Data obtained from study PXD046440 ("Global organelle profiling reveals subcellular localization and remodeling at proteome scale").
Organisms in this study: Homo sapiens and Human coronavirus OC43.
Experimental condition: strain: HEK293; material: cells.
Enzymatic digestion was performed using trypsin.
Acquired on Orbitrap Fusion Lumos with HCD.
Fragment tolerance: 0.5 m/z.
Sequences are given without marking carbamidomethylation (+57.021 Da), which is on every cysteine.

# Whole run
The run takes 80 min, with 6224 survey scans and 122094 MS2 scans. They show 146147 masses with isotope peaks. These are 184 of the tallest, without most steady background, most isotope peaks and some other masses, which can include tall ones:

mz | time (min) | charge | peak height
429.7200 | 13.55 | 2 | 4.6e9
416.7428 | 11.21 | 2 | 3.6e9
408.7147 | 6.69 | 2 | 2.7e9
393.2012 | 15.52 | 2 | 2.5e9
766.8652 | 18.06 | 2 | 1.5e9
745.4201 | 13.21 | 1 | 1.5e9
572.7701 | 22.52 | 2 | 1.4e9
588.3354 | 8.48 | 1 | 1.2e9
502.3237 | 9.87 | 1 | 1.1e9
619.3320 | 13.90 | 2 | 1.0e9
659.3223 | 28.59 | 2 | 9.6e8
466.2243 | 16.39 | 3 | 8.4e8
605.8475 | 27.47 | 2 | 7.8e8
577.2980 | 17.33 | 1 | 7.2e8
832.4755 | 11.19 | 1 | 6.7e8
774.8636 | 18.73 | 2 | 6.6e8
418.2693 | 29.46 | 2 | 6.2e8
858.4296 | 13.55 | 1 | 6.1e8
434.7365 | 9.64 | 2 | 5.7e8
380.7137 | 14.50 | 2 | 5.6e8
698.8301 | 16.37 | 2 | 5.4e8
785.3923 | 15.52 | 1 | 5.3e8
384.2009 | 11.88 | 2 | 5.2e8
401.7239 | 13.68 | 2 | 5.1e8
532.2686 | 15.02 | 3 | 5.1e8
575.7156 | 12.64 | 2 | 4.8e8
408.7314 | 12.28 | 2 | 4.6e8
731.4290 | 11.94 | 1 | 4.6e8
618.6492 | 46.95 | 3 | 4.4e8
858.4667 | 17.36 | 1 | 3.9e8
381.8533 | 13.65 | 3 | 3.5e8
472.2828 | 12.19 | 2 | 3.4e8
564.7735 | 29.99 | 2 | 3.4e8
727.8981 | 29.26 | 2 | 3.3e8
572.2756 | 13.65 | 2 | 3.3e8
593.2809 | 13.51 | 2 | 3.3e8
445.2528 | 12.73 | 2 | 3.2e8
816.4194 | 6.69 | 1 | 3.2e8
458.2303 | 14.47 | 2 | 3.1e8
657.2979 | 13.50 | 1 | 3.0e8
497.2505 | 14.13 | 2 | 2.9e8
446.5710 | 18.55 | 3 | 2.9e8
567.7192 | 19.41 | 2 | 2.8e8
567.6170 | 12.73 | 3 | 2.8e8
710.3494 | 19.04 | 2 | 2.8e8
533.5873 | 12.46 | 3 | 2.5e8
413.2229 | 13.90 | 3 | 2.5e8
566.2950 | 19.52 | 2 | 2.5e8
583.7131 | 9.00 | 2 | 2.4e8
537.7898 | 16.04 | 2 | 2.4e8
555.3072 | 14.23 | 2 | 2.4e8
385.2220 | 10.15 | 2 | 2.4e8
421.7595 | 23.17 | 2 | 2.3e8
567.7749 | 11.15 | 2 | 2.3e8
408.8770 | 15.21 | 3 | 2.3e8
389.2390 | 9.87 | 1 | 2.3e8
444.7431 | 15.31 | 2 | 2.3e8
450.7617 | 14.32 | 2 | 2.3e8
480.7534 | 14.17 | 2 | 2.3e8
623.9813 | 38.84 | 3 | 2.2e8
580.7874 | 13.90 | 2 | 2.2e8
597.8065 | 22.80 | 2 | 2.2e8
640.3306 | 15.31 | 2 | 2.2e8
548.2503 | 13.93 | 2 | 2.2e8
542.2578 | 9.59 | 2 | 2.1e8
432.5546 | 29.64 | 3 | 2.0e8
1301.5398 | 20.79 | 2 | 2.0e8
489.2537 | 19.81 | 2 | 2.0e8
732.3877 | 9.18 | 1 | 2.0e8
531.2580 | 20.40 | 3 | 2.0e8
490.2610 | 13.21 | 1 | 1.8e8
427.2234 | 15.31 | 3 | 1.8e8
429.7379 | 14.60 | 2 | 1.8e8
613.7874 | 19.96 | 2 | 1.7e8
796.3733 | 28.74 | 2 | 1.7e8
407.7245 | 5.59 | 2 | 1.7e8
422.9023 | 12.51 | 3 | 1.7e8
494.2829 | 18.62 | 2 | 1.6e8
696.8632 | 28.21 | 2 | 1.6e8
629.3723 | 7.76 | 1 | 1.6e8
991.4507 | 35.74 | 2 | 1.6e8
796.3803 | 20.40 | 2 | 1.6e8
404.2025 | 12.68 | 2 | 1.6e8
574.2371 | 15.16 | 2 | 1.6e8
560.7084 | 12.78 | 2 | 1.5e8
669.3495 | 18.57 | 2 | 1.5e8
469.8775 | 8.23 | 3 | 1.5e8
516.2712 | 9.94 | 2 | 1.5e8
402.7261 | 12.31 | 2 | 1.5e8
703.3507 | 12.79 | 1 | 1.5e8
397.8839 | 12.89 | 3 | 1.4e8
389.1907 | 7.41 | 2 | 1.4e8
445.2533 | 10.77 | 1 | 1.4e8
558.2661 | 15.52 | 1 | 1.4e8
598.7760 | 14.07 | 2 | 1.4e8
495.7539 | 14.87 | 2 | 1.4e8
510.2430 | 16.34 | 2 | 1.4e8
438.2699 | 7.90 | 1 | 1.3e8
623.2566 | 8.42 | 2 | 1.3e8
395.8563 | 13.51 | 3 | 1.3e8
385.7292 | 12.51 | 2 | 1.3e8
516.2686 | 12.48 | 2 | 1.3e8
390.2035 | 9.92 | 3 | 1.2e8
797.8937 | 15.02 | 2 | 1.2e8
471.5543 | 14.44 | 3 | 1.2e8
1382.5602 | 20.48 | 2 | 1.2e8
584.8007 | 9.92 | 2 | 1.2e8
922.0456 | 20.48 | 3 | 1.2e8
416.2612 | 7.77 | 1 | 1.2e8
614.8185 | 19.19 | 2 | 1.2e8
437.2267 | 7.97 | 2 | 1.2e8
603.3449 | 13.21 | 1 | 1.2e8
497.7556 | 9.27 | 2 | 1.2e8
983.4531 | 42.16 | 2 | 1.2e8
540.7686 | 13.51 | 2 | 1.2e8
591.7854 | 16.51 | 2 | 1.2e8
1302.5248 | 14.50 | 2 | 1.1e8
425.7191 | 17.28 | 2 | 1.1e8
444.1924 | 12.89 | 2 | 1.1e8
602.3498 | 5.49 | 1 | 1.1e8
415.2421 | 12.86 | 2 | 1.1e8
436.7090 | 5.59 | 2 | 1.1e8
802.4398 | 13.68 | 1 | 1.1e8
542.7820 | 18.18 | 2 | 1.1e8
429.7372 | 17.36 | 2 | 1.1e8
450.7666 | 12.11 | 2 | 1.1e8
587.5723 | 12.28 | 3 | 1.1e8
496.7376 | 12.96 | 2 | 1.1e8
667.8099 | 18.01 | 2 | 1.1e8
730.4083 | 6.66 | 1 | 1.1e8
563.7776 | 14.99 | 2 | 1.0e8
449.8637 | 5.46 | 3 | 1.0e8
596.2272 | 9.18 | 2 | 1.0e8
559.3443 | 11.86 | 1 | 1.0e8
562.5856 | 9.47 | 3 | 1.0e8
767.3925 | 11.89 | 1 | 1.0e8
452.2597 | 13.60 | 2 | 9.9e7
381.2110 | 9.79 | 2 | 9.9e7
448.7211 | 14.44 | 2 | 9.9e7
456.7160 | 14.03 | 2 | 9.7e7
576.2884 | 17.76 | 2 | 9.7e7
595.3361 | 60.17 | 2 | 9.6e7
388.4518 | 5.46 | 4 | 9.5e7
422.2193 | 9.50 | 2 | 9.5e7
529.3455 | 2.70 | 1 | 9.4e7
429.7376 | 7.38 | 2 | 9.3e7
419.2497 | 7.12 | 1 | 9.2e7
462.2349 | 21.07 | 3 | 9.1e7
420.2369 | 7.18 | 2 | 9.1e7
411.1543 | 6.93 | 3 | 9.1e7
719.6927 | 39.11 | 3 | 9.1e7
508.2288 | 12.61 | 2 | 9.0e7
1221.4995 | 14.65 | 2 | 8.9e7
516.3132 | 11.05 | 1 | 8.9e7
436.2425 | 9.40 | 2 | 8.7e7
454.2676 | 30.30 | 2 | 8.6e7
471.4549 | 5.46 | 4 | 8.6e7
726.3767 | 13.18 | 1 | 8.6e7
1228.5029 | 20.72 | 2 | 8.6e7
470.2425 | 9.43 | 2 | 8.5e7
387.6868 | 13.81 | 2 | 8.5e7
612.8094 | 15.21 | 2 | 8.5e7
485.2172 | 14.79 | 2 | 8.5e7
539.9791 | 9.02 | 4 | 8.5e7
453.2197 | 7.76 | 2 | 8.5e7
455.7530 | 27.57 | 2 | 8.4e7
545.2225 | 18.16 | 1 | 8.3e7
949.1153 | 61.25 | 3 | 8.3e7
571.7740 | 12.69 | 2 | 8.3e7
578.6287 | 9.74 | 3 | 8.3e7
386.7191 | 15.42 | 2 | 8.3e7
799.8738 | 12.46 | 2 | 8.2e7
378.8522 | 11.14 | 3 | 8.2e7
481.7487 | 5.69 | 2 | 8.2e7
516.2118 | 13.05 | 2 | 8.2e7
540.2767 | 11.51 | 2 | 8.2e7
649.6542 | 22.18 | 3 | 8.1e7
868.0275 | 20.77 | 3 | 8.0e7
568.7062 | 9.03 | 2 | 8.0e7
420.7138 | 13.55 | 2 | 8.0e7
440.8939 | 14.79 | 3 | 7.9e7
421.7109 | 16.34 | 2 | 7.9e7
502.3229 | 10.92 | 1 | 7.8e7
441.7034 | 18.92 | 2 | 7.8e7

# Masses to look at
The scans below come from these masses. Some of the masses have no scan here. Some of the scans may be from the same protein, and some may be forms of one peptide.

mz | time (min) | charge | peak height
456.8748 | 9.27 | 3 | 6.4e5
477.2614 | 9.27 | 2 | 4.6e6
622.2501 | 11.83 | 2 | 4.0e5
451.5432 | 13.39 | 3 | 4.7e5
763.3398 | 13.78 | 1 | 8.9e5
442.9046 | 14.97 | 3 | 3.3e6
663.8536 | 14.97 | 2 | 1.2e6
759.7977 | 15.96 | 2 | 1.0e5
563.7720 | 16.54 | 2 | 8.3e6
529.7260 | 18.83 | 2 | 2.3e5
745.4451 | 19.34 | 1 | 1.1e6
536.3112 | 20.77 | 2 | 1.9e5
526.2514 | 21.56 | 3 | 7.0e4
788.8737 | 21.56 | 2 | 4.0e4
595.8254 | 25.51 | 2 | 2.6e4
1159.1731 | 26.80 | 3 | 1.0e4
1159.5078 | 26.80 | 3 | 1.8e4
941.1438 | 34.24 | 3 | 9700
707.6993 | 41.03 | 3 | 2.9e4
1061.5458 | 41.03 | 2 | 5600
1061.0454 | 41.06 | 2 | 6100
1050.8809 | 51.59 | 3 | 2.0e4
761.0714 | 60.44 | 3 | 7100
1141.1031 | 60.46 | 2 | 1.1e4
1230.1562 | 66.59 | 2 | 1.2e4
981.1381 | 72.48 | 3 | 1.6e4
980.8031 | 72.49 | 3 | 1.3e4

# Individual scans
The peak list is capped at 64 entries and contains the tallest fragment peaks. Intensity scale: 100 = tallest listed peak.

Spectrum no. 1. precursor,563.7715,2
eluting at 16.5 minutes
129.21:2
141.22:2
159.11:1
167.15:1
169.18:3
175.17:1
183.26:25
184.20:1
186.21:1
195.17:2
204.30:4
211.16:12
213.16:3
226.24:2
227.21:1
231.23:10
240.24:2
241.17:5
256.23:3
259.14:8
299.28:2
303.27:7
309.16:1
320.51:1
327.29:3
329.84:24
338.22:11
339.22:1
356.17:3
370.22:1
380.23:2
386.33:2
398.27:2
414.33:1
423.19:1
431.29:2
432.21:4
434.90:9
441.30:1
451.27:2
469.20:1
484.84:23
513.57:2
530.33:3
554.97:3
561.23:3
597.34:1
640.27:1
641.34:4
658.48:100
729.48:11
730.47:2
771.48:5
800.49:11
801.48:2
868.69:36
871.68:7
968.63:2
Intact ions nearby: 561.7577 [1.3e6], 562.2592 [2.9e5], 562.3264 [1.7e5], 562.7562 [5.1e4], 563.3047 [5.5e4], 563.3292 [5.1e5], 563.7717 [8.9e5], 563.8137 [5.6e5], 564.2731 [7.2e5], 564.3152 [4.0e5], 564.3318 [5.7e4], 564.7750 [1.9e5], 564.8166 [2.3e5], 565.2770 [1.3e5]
First choice: EEPLPEEQR
Certainty: 99%
Not ruled out: none in contention
Assignments: 175.17 is y1; 231.23 is a2; 241.17 is b2-18; 259.14 is b2; 303.27 is y2; 329.84 is y5^2+; 338.22 is b3-18; 356.17 is b3; 386.33 is y6^2+; 432.21 is y3; 434.90 is y7^2+; 554.97 is precursor-18^2+; 561.23 is y4; 641.34 is y5-17; 658.48 is y5; 771.48 is y6; 868.69 is y7

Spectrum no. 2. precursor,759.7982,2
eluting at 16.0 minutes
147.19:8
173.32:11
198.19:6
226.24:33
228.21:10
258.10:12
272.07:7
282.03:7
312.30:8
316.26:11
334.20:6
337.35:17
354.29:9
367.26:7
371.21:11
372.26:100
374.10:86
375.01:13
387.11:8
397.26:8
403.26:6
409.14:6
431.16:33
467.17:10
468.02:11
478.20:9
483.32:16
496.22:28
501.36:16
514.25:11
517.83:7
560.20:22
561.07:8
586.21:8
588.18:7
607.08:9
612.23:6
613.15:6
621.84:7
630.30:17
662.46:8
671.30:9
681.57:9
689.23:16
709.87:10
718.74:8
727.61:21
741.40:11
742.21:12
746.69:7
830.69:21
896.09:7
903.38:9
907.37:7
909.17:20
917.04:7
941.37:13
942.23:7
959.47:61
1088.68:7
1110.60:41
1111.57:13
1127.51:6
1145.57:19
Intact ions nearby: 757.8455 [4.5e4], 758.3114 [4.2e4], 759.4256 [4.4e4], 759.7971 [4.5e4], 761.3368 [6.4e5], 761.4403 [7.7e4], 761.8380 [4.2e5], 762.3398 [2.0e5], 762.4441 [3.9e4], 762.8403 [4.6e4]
First choice: (pyro)-QDM(ox)GEEAEEEPQK
Certainty: 99%
Not ruled out: none in contention
Assignments: 147.19 is y1; 258.10 is y2-17; 354.29 is y3-18; 371.21 is y6-18^2+; 372.26 is y3; 374.10 is b3; 375.01 is b3 isotope; 403.26 is a4; 431.16 is b4; 483.32 is y4-18; 501.36 is y4; 560.20 is b5; 561.07 is b5 isotope; 630.30 is y5; 671.30 is b6-18; 689.23 is b6; 741.40 is y6-18; 742.21 is b7-18; 959.47 is y8; 1127.51 is y10-18; 1145.57 is y10

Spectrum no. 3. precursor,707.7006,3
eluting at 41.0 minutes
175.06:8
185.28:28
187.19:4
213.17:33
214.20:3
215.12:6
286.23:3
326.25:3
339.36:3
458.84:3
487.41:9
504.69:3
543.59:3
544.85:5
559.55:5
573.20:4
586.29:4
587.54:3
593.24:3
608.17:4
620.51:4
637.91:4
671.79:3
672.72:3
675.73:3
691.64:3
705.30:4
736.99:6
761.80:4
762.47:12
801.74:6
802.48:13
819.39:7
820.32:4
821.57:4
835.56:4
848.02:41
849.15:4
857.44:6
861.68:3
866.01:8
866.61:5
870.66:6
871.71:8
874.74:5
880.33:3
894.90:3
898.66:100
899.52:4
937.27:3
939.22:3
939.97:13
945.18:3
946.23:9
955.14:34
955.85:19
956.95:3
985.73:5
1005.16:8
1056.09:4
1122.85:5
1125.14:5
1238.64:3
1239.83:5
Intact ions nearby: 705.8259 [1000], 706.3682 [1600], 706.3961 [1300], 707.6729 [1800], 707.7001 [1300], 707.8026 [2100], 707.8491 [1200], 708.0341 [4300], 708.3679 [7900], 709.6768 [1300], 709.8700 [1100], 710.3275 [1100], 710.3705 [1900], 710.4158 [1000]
First choice: IVITGDGDIDHDQALAQAIR
Certainty: 99%
Not ruled out: none in contention
Assignments: 185.28 is a2; 213.17 is b2; 326.25 is b3; 487.41 is y4; 848.02 is y16^2+; 866.61 is b9-18; 870.66 is y8; 898.66 is y17^2+; 946.23 is y18-18^2+; 955.14 is y18^2+; 985.73 is y9; 1122.85 is y10

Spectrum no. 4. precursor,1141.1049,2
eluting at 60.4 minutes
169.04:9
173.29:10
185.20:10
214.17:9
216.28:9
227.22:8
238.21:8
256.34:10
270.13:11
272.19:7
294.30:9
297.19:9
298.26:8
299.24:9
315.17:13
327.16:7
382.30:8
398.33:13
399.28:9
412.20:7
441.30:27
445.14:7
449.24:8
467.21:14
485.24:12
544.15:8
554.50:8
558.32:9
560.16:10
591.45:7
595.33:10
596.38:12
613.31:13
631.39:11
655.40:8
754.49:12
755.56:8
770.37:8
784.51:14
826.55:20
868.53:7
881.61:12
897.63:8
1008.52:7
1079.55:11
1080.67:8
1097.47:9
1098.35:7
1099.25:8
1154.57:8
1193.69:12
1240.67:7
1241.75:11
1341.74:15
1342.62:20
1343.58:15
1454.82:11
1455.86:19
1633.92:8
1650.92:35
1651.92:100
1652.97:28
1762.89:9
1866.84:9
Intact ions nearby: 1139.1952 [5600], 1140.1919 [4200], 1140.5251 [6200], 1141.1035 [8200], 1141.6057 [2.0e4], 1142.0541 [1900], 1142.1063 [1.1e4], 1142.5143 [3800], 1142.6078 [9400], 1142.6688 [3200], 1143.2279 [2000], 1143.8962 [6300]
First choice: AAATTSQPVLTSQQIETIFFK
Certainty: 99%
Not ruled out: none in contention
Assignments: 214.17 is b3; 294.30 is y2; 297.19 is b4-18; 315.17 is b4; 398.33 is b5-18; 441.30 is y3; 485.24 is b6-18; 554.50 is y4; 613.31 is b7-18; 631.39 is b7; 655.40 is y5; 784.51 is y6; 897.63 is y7; 1008.52 is y8-17; 1240.67 is y10; 1341.74 is y11; 1454.82 is y12; 1633.92 is y14-17; 1650.92 is y14

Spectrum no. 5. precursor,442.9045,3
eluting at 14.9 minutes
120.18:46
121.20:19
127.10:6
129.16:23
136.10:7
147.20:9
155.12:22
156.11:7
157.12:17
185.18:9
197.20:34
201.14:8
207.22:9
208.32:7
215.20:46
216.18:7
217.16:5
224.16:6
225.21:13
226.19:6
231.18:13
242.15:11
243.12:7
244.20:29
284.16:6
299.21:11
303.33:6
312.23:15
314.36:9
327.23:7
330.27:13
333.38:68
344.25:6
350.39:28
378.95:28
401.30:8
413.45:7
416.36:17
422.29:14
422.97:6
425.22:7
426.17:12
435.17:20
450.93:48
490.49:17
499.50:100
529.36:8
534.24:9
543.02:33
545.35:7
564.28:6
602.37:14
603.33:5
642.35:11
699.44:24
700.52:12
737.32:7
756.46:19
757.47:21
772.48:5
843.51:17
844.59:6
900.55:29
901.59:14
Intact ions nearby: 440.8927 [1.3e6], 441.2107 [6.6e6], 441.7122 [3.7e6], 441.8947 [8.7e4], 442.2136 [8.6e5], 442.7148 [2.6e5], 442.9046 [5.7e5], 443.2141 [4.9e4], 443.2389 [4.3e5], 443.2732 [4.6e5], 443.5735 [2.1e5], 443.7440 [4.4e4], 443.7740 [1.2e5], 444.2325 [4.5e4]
First choice: EISPGSGPGEIRK
Certainty: 99%
Not ruled out: none in contention
Assignments: 129.16 is y1-18; 147.20 is y1; 215.20 is a2; 225.21 is b2-18; 303.33 is y2; 312.23 is b3-18; 330.27 is b3; 333.38 is y10^3+; 350.39 is y6^2+; 378.95 is y7^2+; 416.36 is y3; 422.29 is y8^2+; 450.93 is y9^2+; 490.49 is y10-18^2+; 499.50 is y10^2+; 543.02 is y11^2+; 545.35 is y4; 602.37 is y5; 603.33 is y5 isotope; 699.44 is y6; 700.52 is y6 isotope; 756.46 is y7; 843.51 is y8; 844.59 is y8 isotope; 900.55 is y9; 901.59 is y9 isotope

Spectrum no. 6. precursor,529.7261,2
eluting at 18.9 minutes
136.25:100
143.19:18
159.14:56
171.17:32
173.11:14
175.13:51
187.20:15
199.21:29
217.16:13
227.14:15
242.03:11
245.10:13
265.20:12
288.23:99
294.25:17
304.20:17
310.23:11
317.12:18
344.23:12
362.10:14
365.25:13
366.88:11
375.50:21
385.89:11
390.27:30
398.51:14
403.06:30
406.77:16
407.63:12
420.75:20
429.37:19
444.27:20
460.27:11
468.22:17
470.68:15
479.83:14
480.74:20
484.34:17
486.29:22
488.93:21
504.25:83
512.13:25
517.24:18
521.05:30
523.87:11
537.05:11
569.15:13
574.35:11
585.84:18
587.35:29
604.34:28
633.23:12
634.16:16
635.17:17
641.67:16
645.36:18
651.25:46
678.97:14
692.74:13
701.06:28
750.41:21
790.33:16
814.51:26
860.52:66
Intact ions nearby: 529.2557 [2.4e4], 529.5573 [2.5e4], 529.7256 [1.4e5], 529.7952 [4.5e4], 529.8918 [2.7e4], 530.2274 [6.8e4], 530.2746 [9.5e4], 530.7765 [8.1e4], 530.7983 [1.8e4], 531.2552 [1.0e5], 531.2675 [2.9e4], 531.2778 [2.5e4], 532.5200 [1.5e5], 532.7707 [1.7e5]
First choice: EDYM(ox)TDLR
Certainty: 99%
Not ruled out: none in contention
Assignments: 136.25 is imm Y; 175.13 is y1; 217.16 is a2; 227.14 is b2-18; 245.10 is b2; 288.23 is y2; 486.29 is y4-18; 504.25 is y4; 521.05 is precursor-18^2+; 651.25 is y5; 814.51 is y6

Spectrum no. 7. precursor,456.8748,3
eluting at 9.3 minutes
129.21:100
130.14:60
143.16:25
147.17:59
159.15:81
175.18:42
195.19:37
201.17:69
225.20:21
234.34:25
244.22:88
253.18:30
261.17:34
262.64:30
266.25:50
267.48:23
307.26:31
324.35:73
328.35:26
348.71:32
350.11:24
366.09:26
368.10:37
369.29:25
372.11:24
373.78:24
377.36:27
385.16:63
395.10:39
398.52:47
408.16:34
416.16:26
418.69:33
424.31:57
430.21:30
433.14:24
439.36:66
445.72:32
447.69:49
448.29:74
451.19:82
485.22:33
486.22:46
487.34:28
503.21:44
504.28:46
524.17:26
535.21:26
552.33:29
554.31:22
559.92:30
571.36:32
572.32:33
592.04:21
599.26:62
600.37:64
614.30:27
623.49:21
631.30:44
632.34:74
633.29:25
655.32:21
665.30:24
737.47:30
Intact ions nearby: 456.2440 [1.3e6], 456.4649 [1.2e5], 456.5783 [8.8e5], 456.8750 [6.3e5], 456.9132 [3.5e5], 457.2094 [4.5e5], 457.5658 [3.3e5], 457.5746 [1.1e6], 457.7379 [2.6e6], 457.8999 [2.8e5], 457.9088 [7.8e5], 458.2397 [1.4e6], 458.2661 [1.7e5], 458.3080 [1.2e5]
First choice: WHDIANM(ox)SHNK
Certainty: 99%
Not ruled out: none in contention
Assignments: 129.21 is y1-18; 147.17 is y1; 159.15 is imm W; 261.17 is y2; 324.35 is b2; 373.78 is y6^2+; 398.52 is y3; 439.36 is b3; 451.19 is precursor-18^3+; 485.22 is y4; 486.22 is b8^2+; 552.33 is b4; 592.04 is y10^2+; 623.49 is b5; 632.34 is y5; 633.29 is y5 isotope; 737.47 is b6

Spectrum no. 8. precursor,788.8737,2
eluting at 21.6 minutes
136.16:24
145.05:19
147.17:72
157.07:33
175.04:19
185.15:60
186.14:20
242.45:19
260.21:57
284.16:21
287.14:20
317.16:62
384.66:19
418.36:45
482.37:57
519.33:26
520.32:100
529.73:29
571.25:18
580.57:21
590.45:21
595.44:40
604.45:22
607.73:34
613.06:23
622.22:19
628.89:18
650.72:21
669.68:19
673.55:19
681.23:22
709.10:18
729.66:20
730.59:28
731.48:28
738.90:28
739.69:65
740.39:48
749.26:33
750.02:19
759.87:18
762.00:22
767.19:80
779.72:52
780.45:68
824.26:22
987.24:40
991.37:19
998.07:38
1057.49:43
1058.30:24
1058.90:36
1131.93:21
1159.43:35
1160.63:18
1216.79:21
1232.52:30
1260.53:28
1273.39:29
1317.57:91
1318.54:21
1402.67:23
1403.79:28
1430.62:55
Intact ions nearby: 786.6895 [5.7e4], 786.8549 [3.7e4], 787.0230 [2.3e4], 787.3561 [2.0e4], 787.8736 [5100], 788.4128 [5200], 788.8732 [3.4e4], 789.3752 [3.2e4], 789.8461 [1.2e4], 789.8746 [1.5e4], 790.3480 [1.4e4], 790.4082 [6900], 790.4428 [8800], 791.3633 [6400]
First choice: FRTDSGCYATTGLK
Certainty: 99%
Not ruled out: none in contention
Assignments: 136.16 is imm Y; 147.17 is y1; 260.21 is y2; 287.14 is b2-17; 317.16 is y3; 418.36 is y4; 519.33 is y5; 520.32 is b4; 529.73 is b9^2+ or y10^2+; 590.45 is y6; 779.72 is precursor-18^2+; 824.26 is b7; 987.24 is b8; 1057.49 is y10; 1159.43 is b10; 1232.52 is a11; 1260.53 is b11; 1273.39 is y12; 1317.57 is b12; 1318.54 is b12 isotope; 1402.67 is a13; 1430.62 is b13

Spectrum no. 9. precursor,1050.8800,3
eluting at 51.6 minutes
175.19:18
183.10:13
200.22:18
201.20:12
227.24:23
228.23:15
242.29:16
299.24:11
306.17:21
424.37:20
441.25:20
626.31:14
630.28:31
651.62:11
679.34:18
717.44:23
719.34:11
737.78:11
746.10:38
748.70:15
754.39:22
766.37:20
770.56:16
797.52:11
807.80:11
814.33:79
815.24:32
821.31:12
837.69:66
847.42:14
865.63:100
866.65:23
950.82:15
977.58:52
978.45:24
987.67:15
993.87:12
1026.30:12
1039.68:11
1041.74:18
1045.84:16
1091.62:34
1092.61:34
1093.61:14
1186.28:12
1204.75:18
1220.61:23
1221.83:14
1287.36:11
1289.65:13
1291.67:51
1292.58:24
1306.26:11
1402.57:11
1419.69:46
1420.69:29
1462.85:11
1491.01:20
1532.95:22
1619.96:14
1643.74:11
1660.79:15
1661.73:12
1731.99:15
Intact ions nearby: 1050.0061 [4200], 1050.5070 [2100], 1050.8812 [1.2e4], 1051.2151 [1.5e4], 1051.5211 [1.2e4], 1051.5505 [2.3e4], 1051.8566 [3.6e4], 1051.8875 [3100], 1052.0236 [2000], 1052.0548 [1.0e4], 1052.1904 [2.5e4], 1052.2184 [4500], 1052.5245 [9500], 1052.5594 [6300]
First choice: RPVVGAVSVPELTNAQLQAQDYPSPNIMR
Certainty: 99%
Not ruled out: none in contention
Assignments: 175.19 is y1; 306.17 is y2; 424.37 is a4 or b9-18^2+; 630.28 is y5; 679.34 is b7; 717.44 is y6; 746.10 is b15^2+; 766.37 is b8; 797.52 is y7-17; 814.33 is y7; 815.24 is y7 isotope; 847.42 is b9-18; 865.63 is b9; 977.58 is y8; 978.45 is y8 isotope; 1091.62 is b11; 1092.61 is y9; 1093.61 is y9 isotope; 1204.75 is b12; 1220.61 is y10; 1291.67 is y11; 1292.58 is y11 isotope; 1419.69 is y12; 1420.69 is y12 isotope; 1491.01 is b15; 1532.95 is y13; 1660.79 is y14; 1661.73 is y14 isotope; 1731.99 is b17 or y15

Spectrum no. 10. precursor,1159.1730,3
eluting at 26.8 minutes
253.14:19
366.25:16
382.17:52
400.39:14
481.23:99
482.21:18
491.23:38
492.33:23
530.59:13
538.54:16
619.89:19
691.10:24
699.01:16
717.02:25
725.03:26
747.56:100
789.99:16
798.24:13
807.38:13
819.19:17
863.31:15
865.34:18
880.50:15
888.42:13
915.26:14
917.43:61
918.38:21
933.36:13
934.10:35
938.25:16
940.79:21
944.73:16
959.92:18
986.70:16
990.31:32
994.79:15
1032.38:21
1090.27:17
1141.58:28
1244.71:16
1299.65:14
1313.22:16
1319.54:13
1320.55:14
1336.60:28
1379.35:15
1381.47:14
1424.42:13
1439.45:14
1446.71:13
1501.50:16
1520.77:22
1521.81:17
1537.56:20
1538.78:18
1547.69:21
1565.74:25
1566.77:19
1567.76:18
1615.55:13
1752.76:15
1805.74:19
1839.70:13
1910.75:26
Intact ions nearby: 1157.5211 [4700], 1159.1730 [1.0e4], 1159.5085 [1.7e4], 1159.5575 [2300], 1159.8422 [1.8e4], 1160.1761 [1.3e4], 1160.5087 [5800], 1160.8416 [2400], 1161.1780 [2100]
First choice: DHEVPLGNAGCQTSVASSQNSSCGDGIQQTQDK
Certainty: 99%
Not ruled out: none in contention
Assignments: 253.14 is b2; 382.17 is b3; 481.23 is b4; 482.21 is b4 isotope; 491.23 is y4; 747.56 is y6; 819.19 is b16^2+; 917.43 is y8; 918.38 is y8 isotope; 933.36 is b9; 990.31 is b10; 1032.38 is y9; 1299.65 is b26-18^2+; 1319.54 is y12-17; 1336.60 is y12; 1537.56 is y14; 1547.69 is y30^2+ or b15-18; 1565.74 is b15; 1566.77 is b15 isotope; 1752.76 is y16; 1839.70 is y17; 1910.75 is y18

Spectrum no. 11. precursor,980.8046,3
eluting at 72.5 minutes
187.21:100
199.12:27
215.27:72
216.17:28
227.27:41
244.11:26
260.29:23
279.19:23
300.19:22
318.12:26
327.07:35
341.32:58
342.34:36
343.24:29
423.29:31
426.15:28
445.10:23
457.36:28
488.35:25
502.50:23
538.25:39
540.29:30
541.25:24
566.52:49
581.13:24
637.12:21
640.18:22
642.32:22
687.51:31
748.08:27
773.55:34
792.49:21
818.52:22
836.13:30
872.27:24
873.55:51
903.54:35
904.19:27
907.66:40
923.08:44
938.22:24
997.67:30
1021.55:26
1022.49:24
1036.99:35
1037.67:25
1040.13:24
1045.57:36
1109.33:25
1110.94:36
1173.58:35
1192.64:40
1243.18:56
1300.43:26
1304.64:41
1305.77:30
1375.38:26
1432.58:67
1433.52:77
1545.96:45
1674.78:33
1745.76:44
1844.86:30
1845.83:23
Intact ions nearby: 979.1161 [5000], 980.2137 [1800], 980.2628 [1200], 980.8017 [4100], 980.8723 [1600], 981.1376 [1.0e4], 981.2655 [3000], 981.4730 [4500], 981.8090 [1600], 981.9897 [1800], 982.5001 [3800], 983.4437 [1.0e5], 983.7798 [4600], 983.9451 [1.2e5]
First choice: DVQNTFYDIVAELGAMEHAQAVDYIK
Certainty: 99%
Not ruled out: none in contention
Assignments: 187.21 is a2; 215.27 is b2; 260.29 is y2; 423.29 is y3; 457.36 is b4; 538.25 is y4; 540.29 is b5-18; 637.12 is y5; 773.55 is y14^2+; 818.52 is y7-18; 873.55 is y16^2+; 907.66 is y8; 923.08 is y17^2+; 1036.99 is y19^2+; 1173.58 is y10; 1304.64 is y11; 1305.77 is y11 isotope; 1432.58 is y13; 1545.96 is y14; 1674.78 is y15; 1745.76 is y16; 1844.86 is y17; 1845.83 is y17 isotope

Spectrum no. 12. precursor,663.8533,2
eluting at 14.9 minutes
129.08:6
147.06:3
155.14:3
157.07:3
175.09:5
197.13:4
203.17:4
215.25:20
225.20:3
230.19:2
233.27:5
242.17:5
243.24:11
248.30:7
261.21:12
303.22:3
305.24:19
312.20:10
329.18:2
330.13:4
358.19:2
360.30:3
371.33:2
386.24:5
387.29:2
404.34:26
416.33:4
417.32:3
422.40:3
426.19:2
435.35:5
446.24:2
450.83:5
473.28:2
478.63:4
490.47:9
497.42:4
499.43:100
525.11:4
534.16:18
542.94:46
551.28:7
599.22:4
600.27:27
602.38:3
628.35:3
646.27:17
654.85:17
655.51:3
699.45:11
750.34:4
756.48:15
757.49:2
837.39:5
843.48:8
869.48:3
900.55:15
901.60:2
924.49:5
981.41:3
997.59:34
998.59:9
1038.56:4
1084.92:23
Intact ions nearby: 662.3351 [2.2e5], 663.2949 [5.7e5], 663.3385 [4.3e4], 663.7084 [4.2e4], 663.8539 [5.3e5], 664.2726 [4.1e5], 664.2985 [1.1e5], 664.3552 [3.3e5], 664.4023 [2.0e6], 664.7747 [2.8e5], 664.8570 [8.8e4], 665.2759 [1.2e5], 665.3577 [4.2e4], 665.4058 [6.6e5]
The same neutral mass as scan 5, in a different charge state and at about the same time. Recurring here: scan 5's y6, y7, y8, y8^2+, y9, y9^2+, y10^2+ and y11^2+.
First choice: EISPGSGPGEIRK
Certainty: 99%
Not ruled out: none in contention
Assignments: 129.08 is y1-18; 147.06 is y1; 215.25 is a2; 225.20 is b2-18; 243.24 is b2; 303.22 is y2; 312.20 is b3-18; 330.13 is b3; 416.33 is y3; 422.40 is y8^2+; 450.83 is y9^2+; 490.47 is y10-18^2+; 499.43 is y10^2+; 542.94 is y11^2+; 600.27 is a7; 602.38 is y5; 628.35 is b7; 654.85 is precursor-18^2+; 699.45 is y6; 756.48 is y7; 757.49 is y7 isotope; 843.48 is y8; 900.55 is y9; 901.60 is y9 isotope; 997.59 is y10; 998.59 is y10 isotope

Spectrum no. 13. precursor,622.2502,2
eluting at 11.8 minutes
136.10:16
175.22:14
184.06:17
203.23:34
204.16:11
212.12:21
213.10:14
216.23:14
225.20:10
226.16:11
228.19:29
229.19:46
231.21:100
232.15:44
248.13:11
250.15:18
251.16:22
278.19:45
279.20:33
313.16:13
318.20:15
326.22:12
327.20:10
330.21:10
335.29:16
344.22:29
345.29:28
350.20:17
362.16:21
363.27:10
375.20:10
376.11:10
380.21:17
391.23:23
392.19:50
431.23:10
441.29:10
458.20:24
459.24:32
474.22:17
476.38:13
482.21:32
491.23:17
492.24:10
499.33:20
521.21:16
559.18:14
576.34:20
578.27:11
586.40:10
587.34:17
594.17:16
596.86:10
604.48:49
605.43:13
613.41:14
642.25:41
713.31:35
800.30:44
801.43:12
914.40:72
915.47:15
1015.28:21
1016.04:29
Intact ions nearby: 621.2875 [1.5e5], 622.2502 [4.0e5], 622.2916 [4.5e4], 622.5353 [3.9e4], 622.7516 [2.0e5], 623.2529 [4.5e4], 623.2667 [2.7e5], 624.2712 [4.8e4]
First choice: NNTNSACFCR
Certainty: 99%
Not ruled out: none in contention
Assignments: 175.22 is y1; 212.12 is b2-17; 229.19 is b2; 313.16 is b3-17; 330.21 is b3; 335.29 is y2; 482.21 is y3; 613.41 is precursor-18^2+; 642.25 is y4; 713.31 is y5; 800.30 is y6; 801.43 is y6 isotope; 914.40 is y7; 915.47 is y7 isotope; 1015.28 is y8

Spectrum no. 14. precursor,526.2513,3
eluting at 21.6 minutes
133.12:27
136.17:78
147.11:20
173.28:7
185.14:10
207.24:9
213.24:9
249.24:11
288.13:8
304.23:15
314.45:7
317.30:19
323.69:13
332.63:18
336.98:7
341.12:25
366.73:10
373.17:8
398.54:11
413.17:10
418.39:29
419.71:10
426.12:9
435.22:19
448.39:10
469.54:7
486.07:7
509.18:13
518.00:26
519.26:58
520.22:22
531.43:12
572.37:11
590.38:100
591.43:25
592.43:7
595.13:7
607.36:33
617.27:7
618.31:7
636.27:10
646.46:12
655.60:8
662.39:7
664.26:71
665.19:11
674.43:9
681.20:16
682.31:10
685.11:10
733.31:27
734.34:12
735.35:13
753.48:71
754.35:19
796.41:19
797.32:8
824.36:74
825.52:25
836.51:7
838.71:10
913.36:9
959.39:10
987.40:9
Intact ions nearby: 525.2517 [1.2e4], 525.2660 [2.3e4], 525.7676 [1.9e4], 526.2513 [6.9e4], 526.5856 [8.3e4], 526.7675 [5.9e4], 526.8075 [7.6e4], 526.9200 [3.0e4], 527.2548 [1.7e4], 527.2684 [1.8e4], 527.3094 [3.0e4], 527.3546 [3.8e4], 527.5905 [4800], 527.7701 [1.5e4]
Same neutral mass as scan 8, at another charge and at about the same time. Recurring here: scan 8's b7, b8, y1, y3, y4, y5 and y6.
First choice: FRTDSGCYATTGLK
Certainty: 99%
Not ruled out: none in contention
Assignments: 136.17 is imm Y; 147.11 is y1; 304.23 is b2; 317.30 is y3; 332.63 is b6^2+; 413.17 is b7^2+; 418.39 is y4; 486.07 is y9^2+; 519.26 is y5; 572.37 is y6-18; 590.38 is y6; 591.43 is y6 isotope; 607.36 is b5; 664.26 is b6; 665.19 is b6 isotope; 753.48 is y7; 754.35 is y7 isotope; 824.36 is b7; 825.52 is b7 isotope; 913.36 is y8; 987.40 is b8

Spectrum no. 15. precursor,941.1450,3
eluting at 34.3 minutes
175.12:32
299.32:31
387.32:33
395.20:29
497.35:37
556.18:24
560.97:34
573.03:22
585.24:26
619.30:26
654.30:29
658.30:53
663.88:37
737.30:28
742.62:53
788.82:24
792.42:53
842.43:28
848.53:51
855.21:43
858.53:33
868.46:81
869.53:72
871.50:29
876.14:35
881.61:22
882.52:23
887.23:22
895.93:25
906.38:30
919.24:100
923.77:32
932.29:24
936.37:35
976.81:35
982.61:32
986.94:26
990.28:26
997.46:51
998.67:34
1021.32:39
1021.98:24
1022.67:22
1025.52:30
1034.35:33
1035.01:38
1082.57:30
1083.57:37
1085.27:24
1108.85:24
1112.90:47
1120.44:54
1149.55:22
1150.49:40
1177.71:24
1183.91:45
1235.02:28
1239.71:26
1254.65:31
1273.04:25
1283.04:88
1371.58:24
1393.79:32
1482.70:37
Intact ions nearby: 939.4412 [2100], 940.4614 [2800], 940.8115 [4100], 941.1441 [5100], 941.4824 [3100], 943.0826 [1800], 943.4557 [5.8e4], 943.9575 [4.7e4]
First choice: KEPTQAVVEEQVLDKEEPLPEEQR with an M+1 precursor
Certainty: 90%
Not ruled out: none in contention
Assignments: 175.12 is y1; 556.18 is b10^2+; 658.30 is y5; 737.30 is b7-17; 855.21 is y22^3+ or y14^2+; 868.46 is y7; 976.81 is b17^2+; 982.61 is b9; 997.46 is y8; 1034.35 is y17^2+; 1083.57 is y18^2+; 1239.71 is b11; 1254.65 is y10; 1273.04 is y22-18^2+; 1482.70 is y12

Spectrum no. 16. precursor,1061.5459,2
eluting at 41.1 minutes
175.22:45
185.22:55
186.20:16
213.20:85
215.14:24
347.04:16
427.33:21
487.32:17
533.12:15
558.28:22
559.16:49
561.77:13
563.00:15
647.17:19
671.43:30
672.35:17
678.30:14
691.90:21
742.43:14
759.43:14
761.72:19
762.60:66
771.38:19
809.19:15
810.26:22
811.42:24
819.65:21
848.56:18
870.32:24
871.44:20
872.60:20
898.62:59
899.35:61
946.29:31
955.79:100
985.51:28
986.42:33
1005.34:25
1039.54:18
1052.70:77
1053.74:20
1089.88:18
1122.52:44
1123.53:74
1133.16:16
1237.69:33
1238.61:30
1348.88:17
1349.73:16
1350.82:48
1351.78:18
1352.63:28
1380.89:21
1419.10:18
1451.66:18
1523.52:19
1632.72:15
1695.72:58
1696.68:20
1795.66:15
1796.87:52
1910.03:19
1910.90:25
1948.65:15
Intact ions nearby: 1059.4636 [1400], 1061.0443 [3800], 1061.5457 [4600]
First choice: IVITGDGDIDHDQ(deam)ALAQAIR
Certainty: 85%
Not ruled out: anything else, 15%
Assignments: 175.22 is y1; 185.22 is a2; 213.20 is b2; 427.33 is b4; 487.32 is y4; 558.28 is y5; 671.43 is y6; 742.43 is y7; 762.60 is y14^2+; 771.38 is b8; 848.56 is y16^2+; 899.35 is y17^2+; 955.79 is y18^2+; 986.42 is y9; 1005.34 is y19^2+; 1052.70 is precursor-18^2+; 1123.53 is y10; 1238.61 is y11; 1352.63 is a13; 1451.66 is b14; 1695.72 is y16; 1696.68 is y16 isotope; 1796.87 is y17; 1910.03 is y18; 1910.90 is y18 isotope

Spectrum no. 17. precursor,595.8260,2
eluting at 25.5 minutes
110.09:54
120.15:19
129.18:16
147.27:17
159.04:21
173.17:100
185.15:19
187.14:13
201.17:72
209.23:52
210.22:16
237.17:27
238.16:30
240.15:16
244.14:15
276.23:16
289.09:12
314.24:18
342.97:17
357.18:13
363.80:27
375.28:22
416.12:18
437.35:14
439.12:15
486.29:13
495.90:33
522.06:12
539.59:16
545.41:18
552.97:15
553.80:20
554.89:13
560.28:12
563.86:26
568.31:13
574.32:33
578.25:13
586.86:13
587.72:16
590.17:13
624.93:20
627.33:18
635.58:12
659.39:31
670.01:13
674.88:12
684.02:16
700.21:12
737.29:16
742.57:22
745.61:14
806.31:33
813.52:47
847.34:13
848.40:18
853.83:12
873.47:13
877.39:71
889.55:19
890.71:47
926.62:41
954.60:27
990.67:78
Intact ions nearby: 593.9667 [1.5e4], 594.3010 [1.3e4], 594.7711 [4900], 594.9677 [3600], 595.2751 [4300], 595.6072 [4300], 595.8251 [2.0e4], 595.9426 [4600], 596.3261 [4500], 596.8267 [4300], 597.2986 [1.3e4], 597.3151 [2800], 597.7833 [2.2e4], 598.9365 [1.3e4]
First choice: TVIAM(ox)NGIEVK
Certainty: 99%
Not ruled out: none in contention
Assignments: 129.18 is y1-18; 147.27 is y1; 173.17 is a2; 201.17 is b2; 314.24 is b3; 357.18 is a4 or y3-18; 375.28 is y3; 495.90 is y9^2+; 545.41 is y5; 586.86 is precursor-18^2+; 659.39 is y6; 806.31 is y7; 877.39 is y8; 990.67 is y9

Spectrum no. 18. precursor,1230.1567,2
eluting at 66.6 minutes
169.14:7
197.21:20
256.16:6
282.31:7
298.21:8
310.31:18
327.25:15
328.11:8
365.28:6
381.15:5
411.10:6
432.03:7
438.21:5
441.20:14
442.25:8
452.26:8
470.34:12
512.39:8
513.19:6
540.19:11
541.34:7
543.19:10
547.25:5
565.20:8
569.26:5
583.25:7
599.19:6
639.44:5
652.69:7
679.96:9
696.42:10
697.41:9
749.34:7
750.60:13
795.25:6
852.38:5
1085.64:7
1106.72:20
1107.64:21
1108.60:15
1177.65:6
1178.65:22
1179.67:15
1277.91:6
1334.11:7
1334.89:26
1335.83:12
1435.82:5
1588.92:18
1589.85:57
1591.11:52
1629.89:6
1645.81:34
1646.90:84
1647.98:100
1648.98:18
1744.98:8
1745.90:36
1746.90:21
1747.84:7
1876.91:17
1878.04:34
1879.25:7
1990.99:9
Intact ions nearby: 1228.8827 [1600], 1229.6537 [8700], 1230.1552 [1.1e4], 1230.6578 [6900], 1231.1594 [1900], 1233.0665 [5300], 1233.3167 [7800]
First choice: ATTPVIMVGPGTGVAPFIGFIQ(deam)ER
Certainty: 55%
Not ruled out: anything else, 45%
Assignments: 256.16 is b3-18; 452.26 is b5-18; 470.34 is b5; 583.25 is b6; 696.42 is b7-18; 750.60 is y6; 852.38 is b9-18; 1107.64 is y9; 1108.60 is y9 isotope; 1178.65 is y10; 1179.67 is y10 isotope; 1277.91 is y11; 1334.89 is y12 or b15-18; 1435.82 is y13; 1589.85 is y15; 1629.89 is y16-17; 1646.90 is y16; 1647.98 is y16 isotope; 1745.90 is y17; 1746.90 is y17 isotope; 1876.91 is y18

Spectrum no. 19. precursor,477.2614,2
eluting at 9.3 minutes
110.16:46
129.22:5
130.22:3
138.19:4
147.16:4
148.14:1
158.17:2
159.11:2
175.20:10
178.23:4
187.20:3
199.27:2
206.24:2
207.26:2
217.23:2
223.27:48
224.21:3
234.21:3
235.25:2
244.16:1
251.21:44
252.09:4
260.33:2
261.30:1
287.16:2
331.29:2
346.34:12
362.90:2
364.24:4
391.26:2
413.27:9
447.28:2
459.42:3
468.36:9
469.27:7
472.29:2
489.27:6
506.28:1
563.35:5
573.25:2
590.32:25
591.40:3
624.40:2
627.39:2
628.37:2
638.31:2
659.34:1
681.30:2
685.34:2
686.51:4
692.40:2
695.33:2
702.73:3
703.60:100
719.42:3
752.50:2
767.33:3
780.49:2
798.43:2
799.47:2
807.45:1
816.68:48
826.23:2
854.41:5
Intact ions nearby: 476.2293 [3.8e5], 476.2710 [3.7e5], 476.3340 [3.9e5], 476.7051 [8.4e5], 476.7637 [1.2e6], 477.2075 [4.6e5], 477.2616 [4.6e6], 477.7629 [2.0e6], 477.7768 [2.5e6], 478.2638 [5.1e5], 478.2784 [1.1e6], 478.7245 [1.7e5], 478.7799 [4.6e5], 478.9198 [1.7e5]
First choice: HLLTGQER
Certainty: 99%
Not ruled out: none in contention
Assignments: 158.17 is y1-17; 175.20 is y1; 223.27 is a2; 234.21 is b2-17; 251.21 is b2; 346.34 is b3-18; 364.24 is b3; 468.36 is precursor-18^2+; 489.27 is y4; 590.32 is y5; 591.40 is y5 isotope; 685.34 is y6-18; 703.60 is y6; 798.43 is y7-18; 816.68 is y7

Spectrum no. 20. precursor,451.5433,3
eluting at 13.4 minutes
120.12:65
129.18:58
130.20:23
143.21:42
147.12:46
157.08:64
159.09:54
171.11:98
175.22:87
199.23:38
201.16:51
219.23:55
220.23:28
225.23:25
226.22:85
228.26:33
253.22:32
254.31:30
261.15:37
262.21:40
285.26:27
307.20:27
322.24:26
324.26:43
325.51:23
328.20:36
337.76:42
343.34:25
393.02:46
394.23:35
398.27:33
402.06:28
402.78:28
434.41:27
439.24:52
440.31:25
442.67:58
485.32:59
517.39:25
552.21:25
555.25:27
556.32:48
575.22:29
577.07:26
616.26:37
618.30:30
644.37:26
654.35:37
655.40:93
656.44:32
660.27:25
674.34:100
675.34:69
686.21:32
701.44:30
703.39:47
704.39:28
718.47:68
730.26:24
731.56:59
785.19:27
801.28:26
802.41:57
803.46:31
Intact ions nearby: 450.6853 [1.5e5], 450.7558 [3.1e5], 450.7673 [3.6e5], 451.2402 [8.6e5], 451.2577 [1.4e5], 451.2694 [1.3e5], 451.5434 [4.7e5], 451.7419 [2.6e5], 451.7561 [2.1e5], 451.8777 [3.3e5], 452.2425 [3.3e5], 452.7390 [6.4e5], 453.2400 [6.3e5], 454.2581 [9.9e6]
Compared with scan 7, this peptide measures about 15.99 Da lighter. Recurring here: scan 7's b2, b3, b4, y1, y2, y3 and y4. Shifted by that mass: scan 7's y5 to 616.26.
First choice: WHDIANMSHNK
Certainty: 99%
Not ruled out: none in contention
Assignments: 129.18 is y1-18; 147.12 is y1; 159.09 is imm W; 261.15 is y2; 324.26 is b2; 398.27 is y3; 439.24 is b3; 485.32 is y4; 552.21 is b4; 616.26 is y5; 730.26 is y6; 801.28 is y7

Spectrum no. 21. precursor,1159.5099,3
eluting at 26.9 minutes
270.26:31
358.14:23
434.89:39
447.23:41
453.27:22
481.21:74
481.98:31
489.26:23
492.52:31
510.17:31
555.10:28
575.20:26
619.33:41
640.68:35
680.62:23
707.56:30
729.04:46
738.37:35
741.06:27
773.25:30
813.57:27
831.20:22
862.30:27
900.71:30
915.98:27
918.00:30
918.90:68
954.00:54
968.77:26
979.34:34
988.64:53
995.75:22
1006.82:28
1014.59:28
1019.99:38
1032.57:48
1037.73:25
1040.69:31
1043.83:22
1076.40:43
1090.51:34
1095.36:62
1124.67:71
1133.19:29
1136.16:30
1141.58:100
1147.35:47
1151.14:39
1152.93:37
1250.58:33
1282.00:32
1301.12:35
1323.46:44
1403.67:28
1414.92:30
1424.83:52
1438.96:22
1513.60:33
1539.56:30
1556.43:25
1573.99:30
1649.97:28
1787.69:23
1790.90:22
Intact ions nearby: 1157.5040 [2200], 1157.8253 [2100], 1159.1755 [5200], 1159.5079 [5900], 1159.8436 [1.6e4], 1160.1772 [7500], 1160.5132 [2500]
First choice: DHEVPLGNAGCQTSVASSQNSSCGDGIQ(deam)QTQDK
Certainty: 35%
Not ruled out: DHEVPLGNAGCQTSVASSQNSSCGDGIQQTQDK with an M+1 precursor, 15%; DHEVPLGNAGCQTSVASSQNSSCGDGIQQTQ(deam)DK, 5%; anything else, 45%
Assignments for the leading candidate: 453.27 is a4; 481.21 is b4; 619.33 is y5; 862.30 is b17^2+ or b8; 1090.51 is y10; 1250.58 is y11

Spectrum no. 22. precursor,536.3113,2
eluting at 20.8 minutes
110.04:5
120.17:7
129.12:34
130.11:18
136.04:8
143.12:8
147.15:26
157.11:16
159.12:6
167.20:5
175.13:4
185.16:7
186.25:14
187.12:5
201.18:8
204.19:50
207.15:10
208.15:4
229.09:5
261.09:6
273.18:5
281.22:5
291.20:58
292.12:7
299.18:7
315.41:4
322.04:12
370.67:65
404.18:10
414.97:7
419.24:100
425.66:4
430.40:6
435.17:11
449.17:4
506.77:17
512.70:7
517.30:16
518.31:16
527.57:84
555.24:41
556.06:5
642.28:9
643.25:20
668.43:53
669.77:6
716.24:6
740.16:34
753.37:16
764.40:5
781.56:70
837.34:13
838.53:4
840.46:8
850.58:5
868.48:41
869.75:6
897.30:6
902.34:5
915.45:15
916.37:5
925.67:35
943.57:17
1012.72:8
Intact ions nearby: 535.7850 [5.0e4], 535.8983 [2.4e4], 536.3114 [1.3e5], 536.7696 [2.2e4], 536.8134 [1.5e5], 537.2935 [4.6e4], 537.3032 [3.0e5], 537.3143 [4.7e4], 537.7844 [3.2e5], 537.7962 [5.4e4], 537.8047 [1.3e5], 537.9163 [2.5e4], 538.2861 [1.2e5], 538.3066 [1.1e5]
First choice: RPVSDLLSGK
Certainty: 99%
Not ruled out: none in contention
Assignments: 129.12 is a1; 147.15 is y1; 186.25 is y2-18; 204.19 is y2; 273.18 is y3-18; 291.20 is y3; 404.18 is y4; 517.30 is y5; 527.57 is precursor-18^2+; 555.24 is b5; 556.06 is b5 isotope; 668.43 is b6; 764.40 is b7-17; 781.56 is b7; 840.46 is a8; 850.58 is b8-18; 868.48 is b8; 915.45 is y9; 916.37 is y9 isotope; 925.67 is b9

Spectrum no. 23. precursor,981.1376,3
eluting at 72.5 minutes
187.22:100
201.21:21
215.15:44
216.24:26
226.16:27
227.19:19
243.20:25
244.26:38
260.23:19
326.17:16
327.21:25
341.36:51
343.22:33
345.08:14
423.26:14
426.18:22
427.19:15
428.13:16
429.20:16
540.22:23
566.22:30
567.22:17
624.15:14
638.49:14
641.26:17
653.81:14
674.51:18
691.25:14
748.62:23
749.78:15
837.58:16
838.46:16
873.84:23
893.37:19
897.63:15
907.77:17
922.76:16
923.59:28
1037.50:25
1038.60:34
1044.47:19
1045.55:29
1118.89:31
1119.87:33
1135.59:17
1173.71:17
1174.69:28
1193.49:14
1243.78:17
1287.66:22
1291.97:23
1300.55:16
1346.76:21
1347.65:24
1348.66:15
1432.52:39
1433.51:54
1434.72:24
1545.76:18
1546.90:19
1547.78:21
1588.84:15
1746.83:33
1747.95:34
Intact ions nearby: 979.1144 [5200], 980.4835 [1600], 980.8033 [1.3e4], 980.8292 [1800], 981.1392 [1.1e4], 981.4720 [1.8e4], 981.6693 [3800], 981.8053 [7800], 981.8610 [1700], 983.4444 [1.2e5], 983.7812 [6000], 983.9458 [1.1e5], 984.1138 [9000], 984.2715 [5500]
Compared with scan 11, the neutral mass is about 1.00 Da heavier. Recurring here: scan 11's b2, y2, y3 and y16^2+.
First choice: DVQNTFYDIVAELGAMEHAQ(deam)AVDYIK
Certainty: 70%
Not ruled out: anything else, 30%
Assignments: 187.22 is a2; 215.15 is b2; 243.20 is y2-17; 260.23 is y2; 326.17 is b3-17; 343.22 is b3; 423.26 is y3; 540.22 is b5-18; 653.81 is y18^3+ or y11^2+; 837.58 is y7; 838.46 is y15^2+; 873.84 is y16^2+; 923.59 is y17^2+; 1037.50 is y19^2+; 1044.47 is b19-17^2+ or b19-18^2+; 1045.55 is y9; 1118.89 is y20^2+; 1174.69 is y10; 1287.66 is y11-18; 1300.55 is y23^2+; 1433.51 is y13; 1546.90 is y14; 1547.78 is b14-18; 1746.83 is y16; 1747.95 is y16 isotope

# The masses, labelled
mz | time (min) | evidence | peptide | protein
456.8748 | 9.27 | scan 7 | WHDIANM(ox)SHNK | PTPN21
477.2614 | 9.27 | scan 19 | HLLTGQER | PTPN21
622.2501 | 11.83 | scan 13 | NNTNSACFCR | DCLRE1A
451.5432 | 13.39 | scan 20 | WHDIANMSHNK | PTPN21
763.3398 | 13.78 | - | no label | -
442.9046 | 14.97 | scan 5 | EISPGSGPGEIRK | EPB41L2
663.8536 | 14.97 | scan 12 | EISPGSGPGEIRK | EPB41L2
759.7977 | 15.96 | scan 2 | (pyro)-QDM(ox)GEEAEEEPQK | EPB41L2
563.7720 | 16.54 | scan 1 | EEPLPEEQR | EPB41L2
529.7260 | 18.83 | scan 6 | EDYM(ox)TDLR | TMEM209
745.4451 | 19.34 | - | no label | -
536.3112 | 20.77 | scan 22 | RPVSDLLSGK | PTPN21
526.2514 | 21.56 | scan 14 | FRTDSGCYATTGLK | PTPN21
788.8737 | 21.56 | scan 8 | FRTDSGCYATTGLK | PTPN21
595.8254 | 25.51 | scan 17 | TVIAM(ox)NGIEVK | BCR
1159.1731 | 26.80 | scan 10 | DHEVPLGNAGCQTSVASSQNSSCGDGIQQTQDK | DCLRE1A
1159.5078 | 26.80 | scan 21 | DHEVPLGNAGCQTSVASSQNSSCGDGIQ(deam)QTQDK (only a guess) | DCLRE1A, if the peptide is right
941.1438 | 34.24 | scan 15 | KEPTQAVVEEQVLDKEEPLPEEQR with an M+1 precursor | EPB41L2
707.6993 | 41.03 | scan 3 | IVITGDGDIDHDQALAQAIR | EPB41L2
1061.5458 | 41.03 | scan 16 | IVITGDGDIDHDQ(deam)ALAQAIR | EPB41L2
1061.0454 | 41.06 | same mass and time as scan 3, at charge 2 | IVITGDGDIDHDQALAQAIR | EPB41L2
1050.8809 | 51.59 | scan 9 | RPVVGAVSVPELTNAQLQAQDYPSPNIMR | PTPN21
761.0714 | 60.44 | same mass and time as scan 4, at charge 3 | AAATTSQPVLTSQQIETIFFK | BCR
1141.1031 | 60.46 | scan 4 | AAATTSQPVLTSQQIETIFFK | BCR
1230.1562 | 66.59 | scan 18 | ATTPVIMVGPGTGVAPFIGFIQ(deam)ER (uncertain) | POR, if the peptide is right
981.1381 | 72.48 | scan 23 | DVQNTFYDIVAELGAMEHAQ(deam)AVDYIK (uncertain) | POR, if the peptide is right
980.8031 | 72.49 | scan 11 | DVQNTFYDIVAELGAMEHAQAVDYIK | POR

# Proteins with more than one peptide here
- Scans 1, 2, 3, 5, 12, 15 and 16: 5 peptides of Band 4.1-like protein 2 (EPB41L2, O43491). These scans cover residues 100-123, 713-725, 836-848 and 958-977 of its 1005 residues.
- Scans 4 and 17: 2 peptides of Breakpoint cluster region protein (BCR, P11274). These scans cover residues 529-549 and 1018-1028 of its 1271 residues.
- Scans 7, 8, 9, 14, 19, 20 and 22: 5 peptides of Tyrosine-protein phosphatase non-receptor type 21 (PTPN21, Q16825). These scans cover residues 256-266, 531-559, 817-826, 1032-1045 and 1048-1055 of its 1174 residues.
- Scans 10 and 13: 2 peptides of DNA cross-link repair 1A protein (DCLRE1A, Q6PJP8). These scans cover residues 62-94 and 498-507 of its 1040 residues. Scan 21 may belong here too.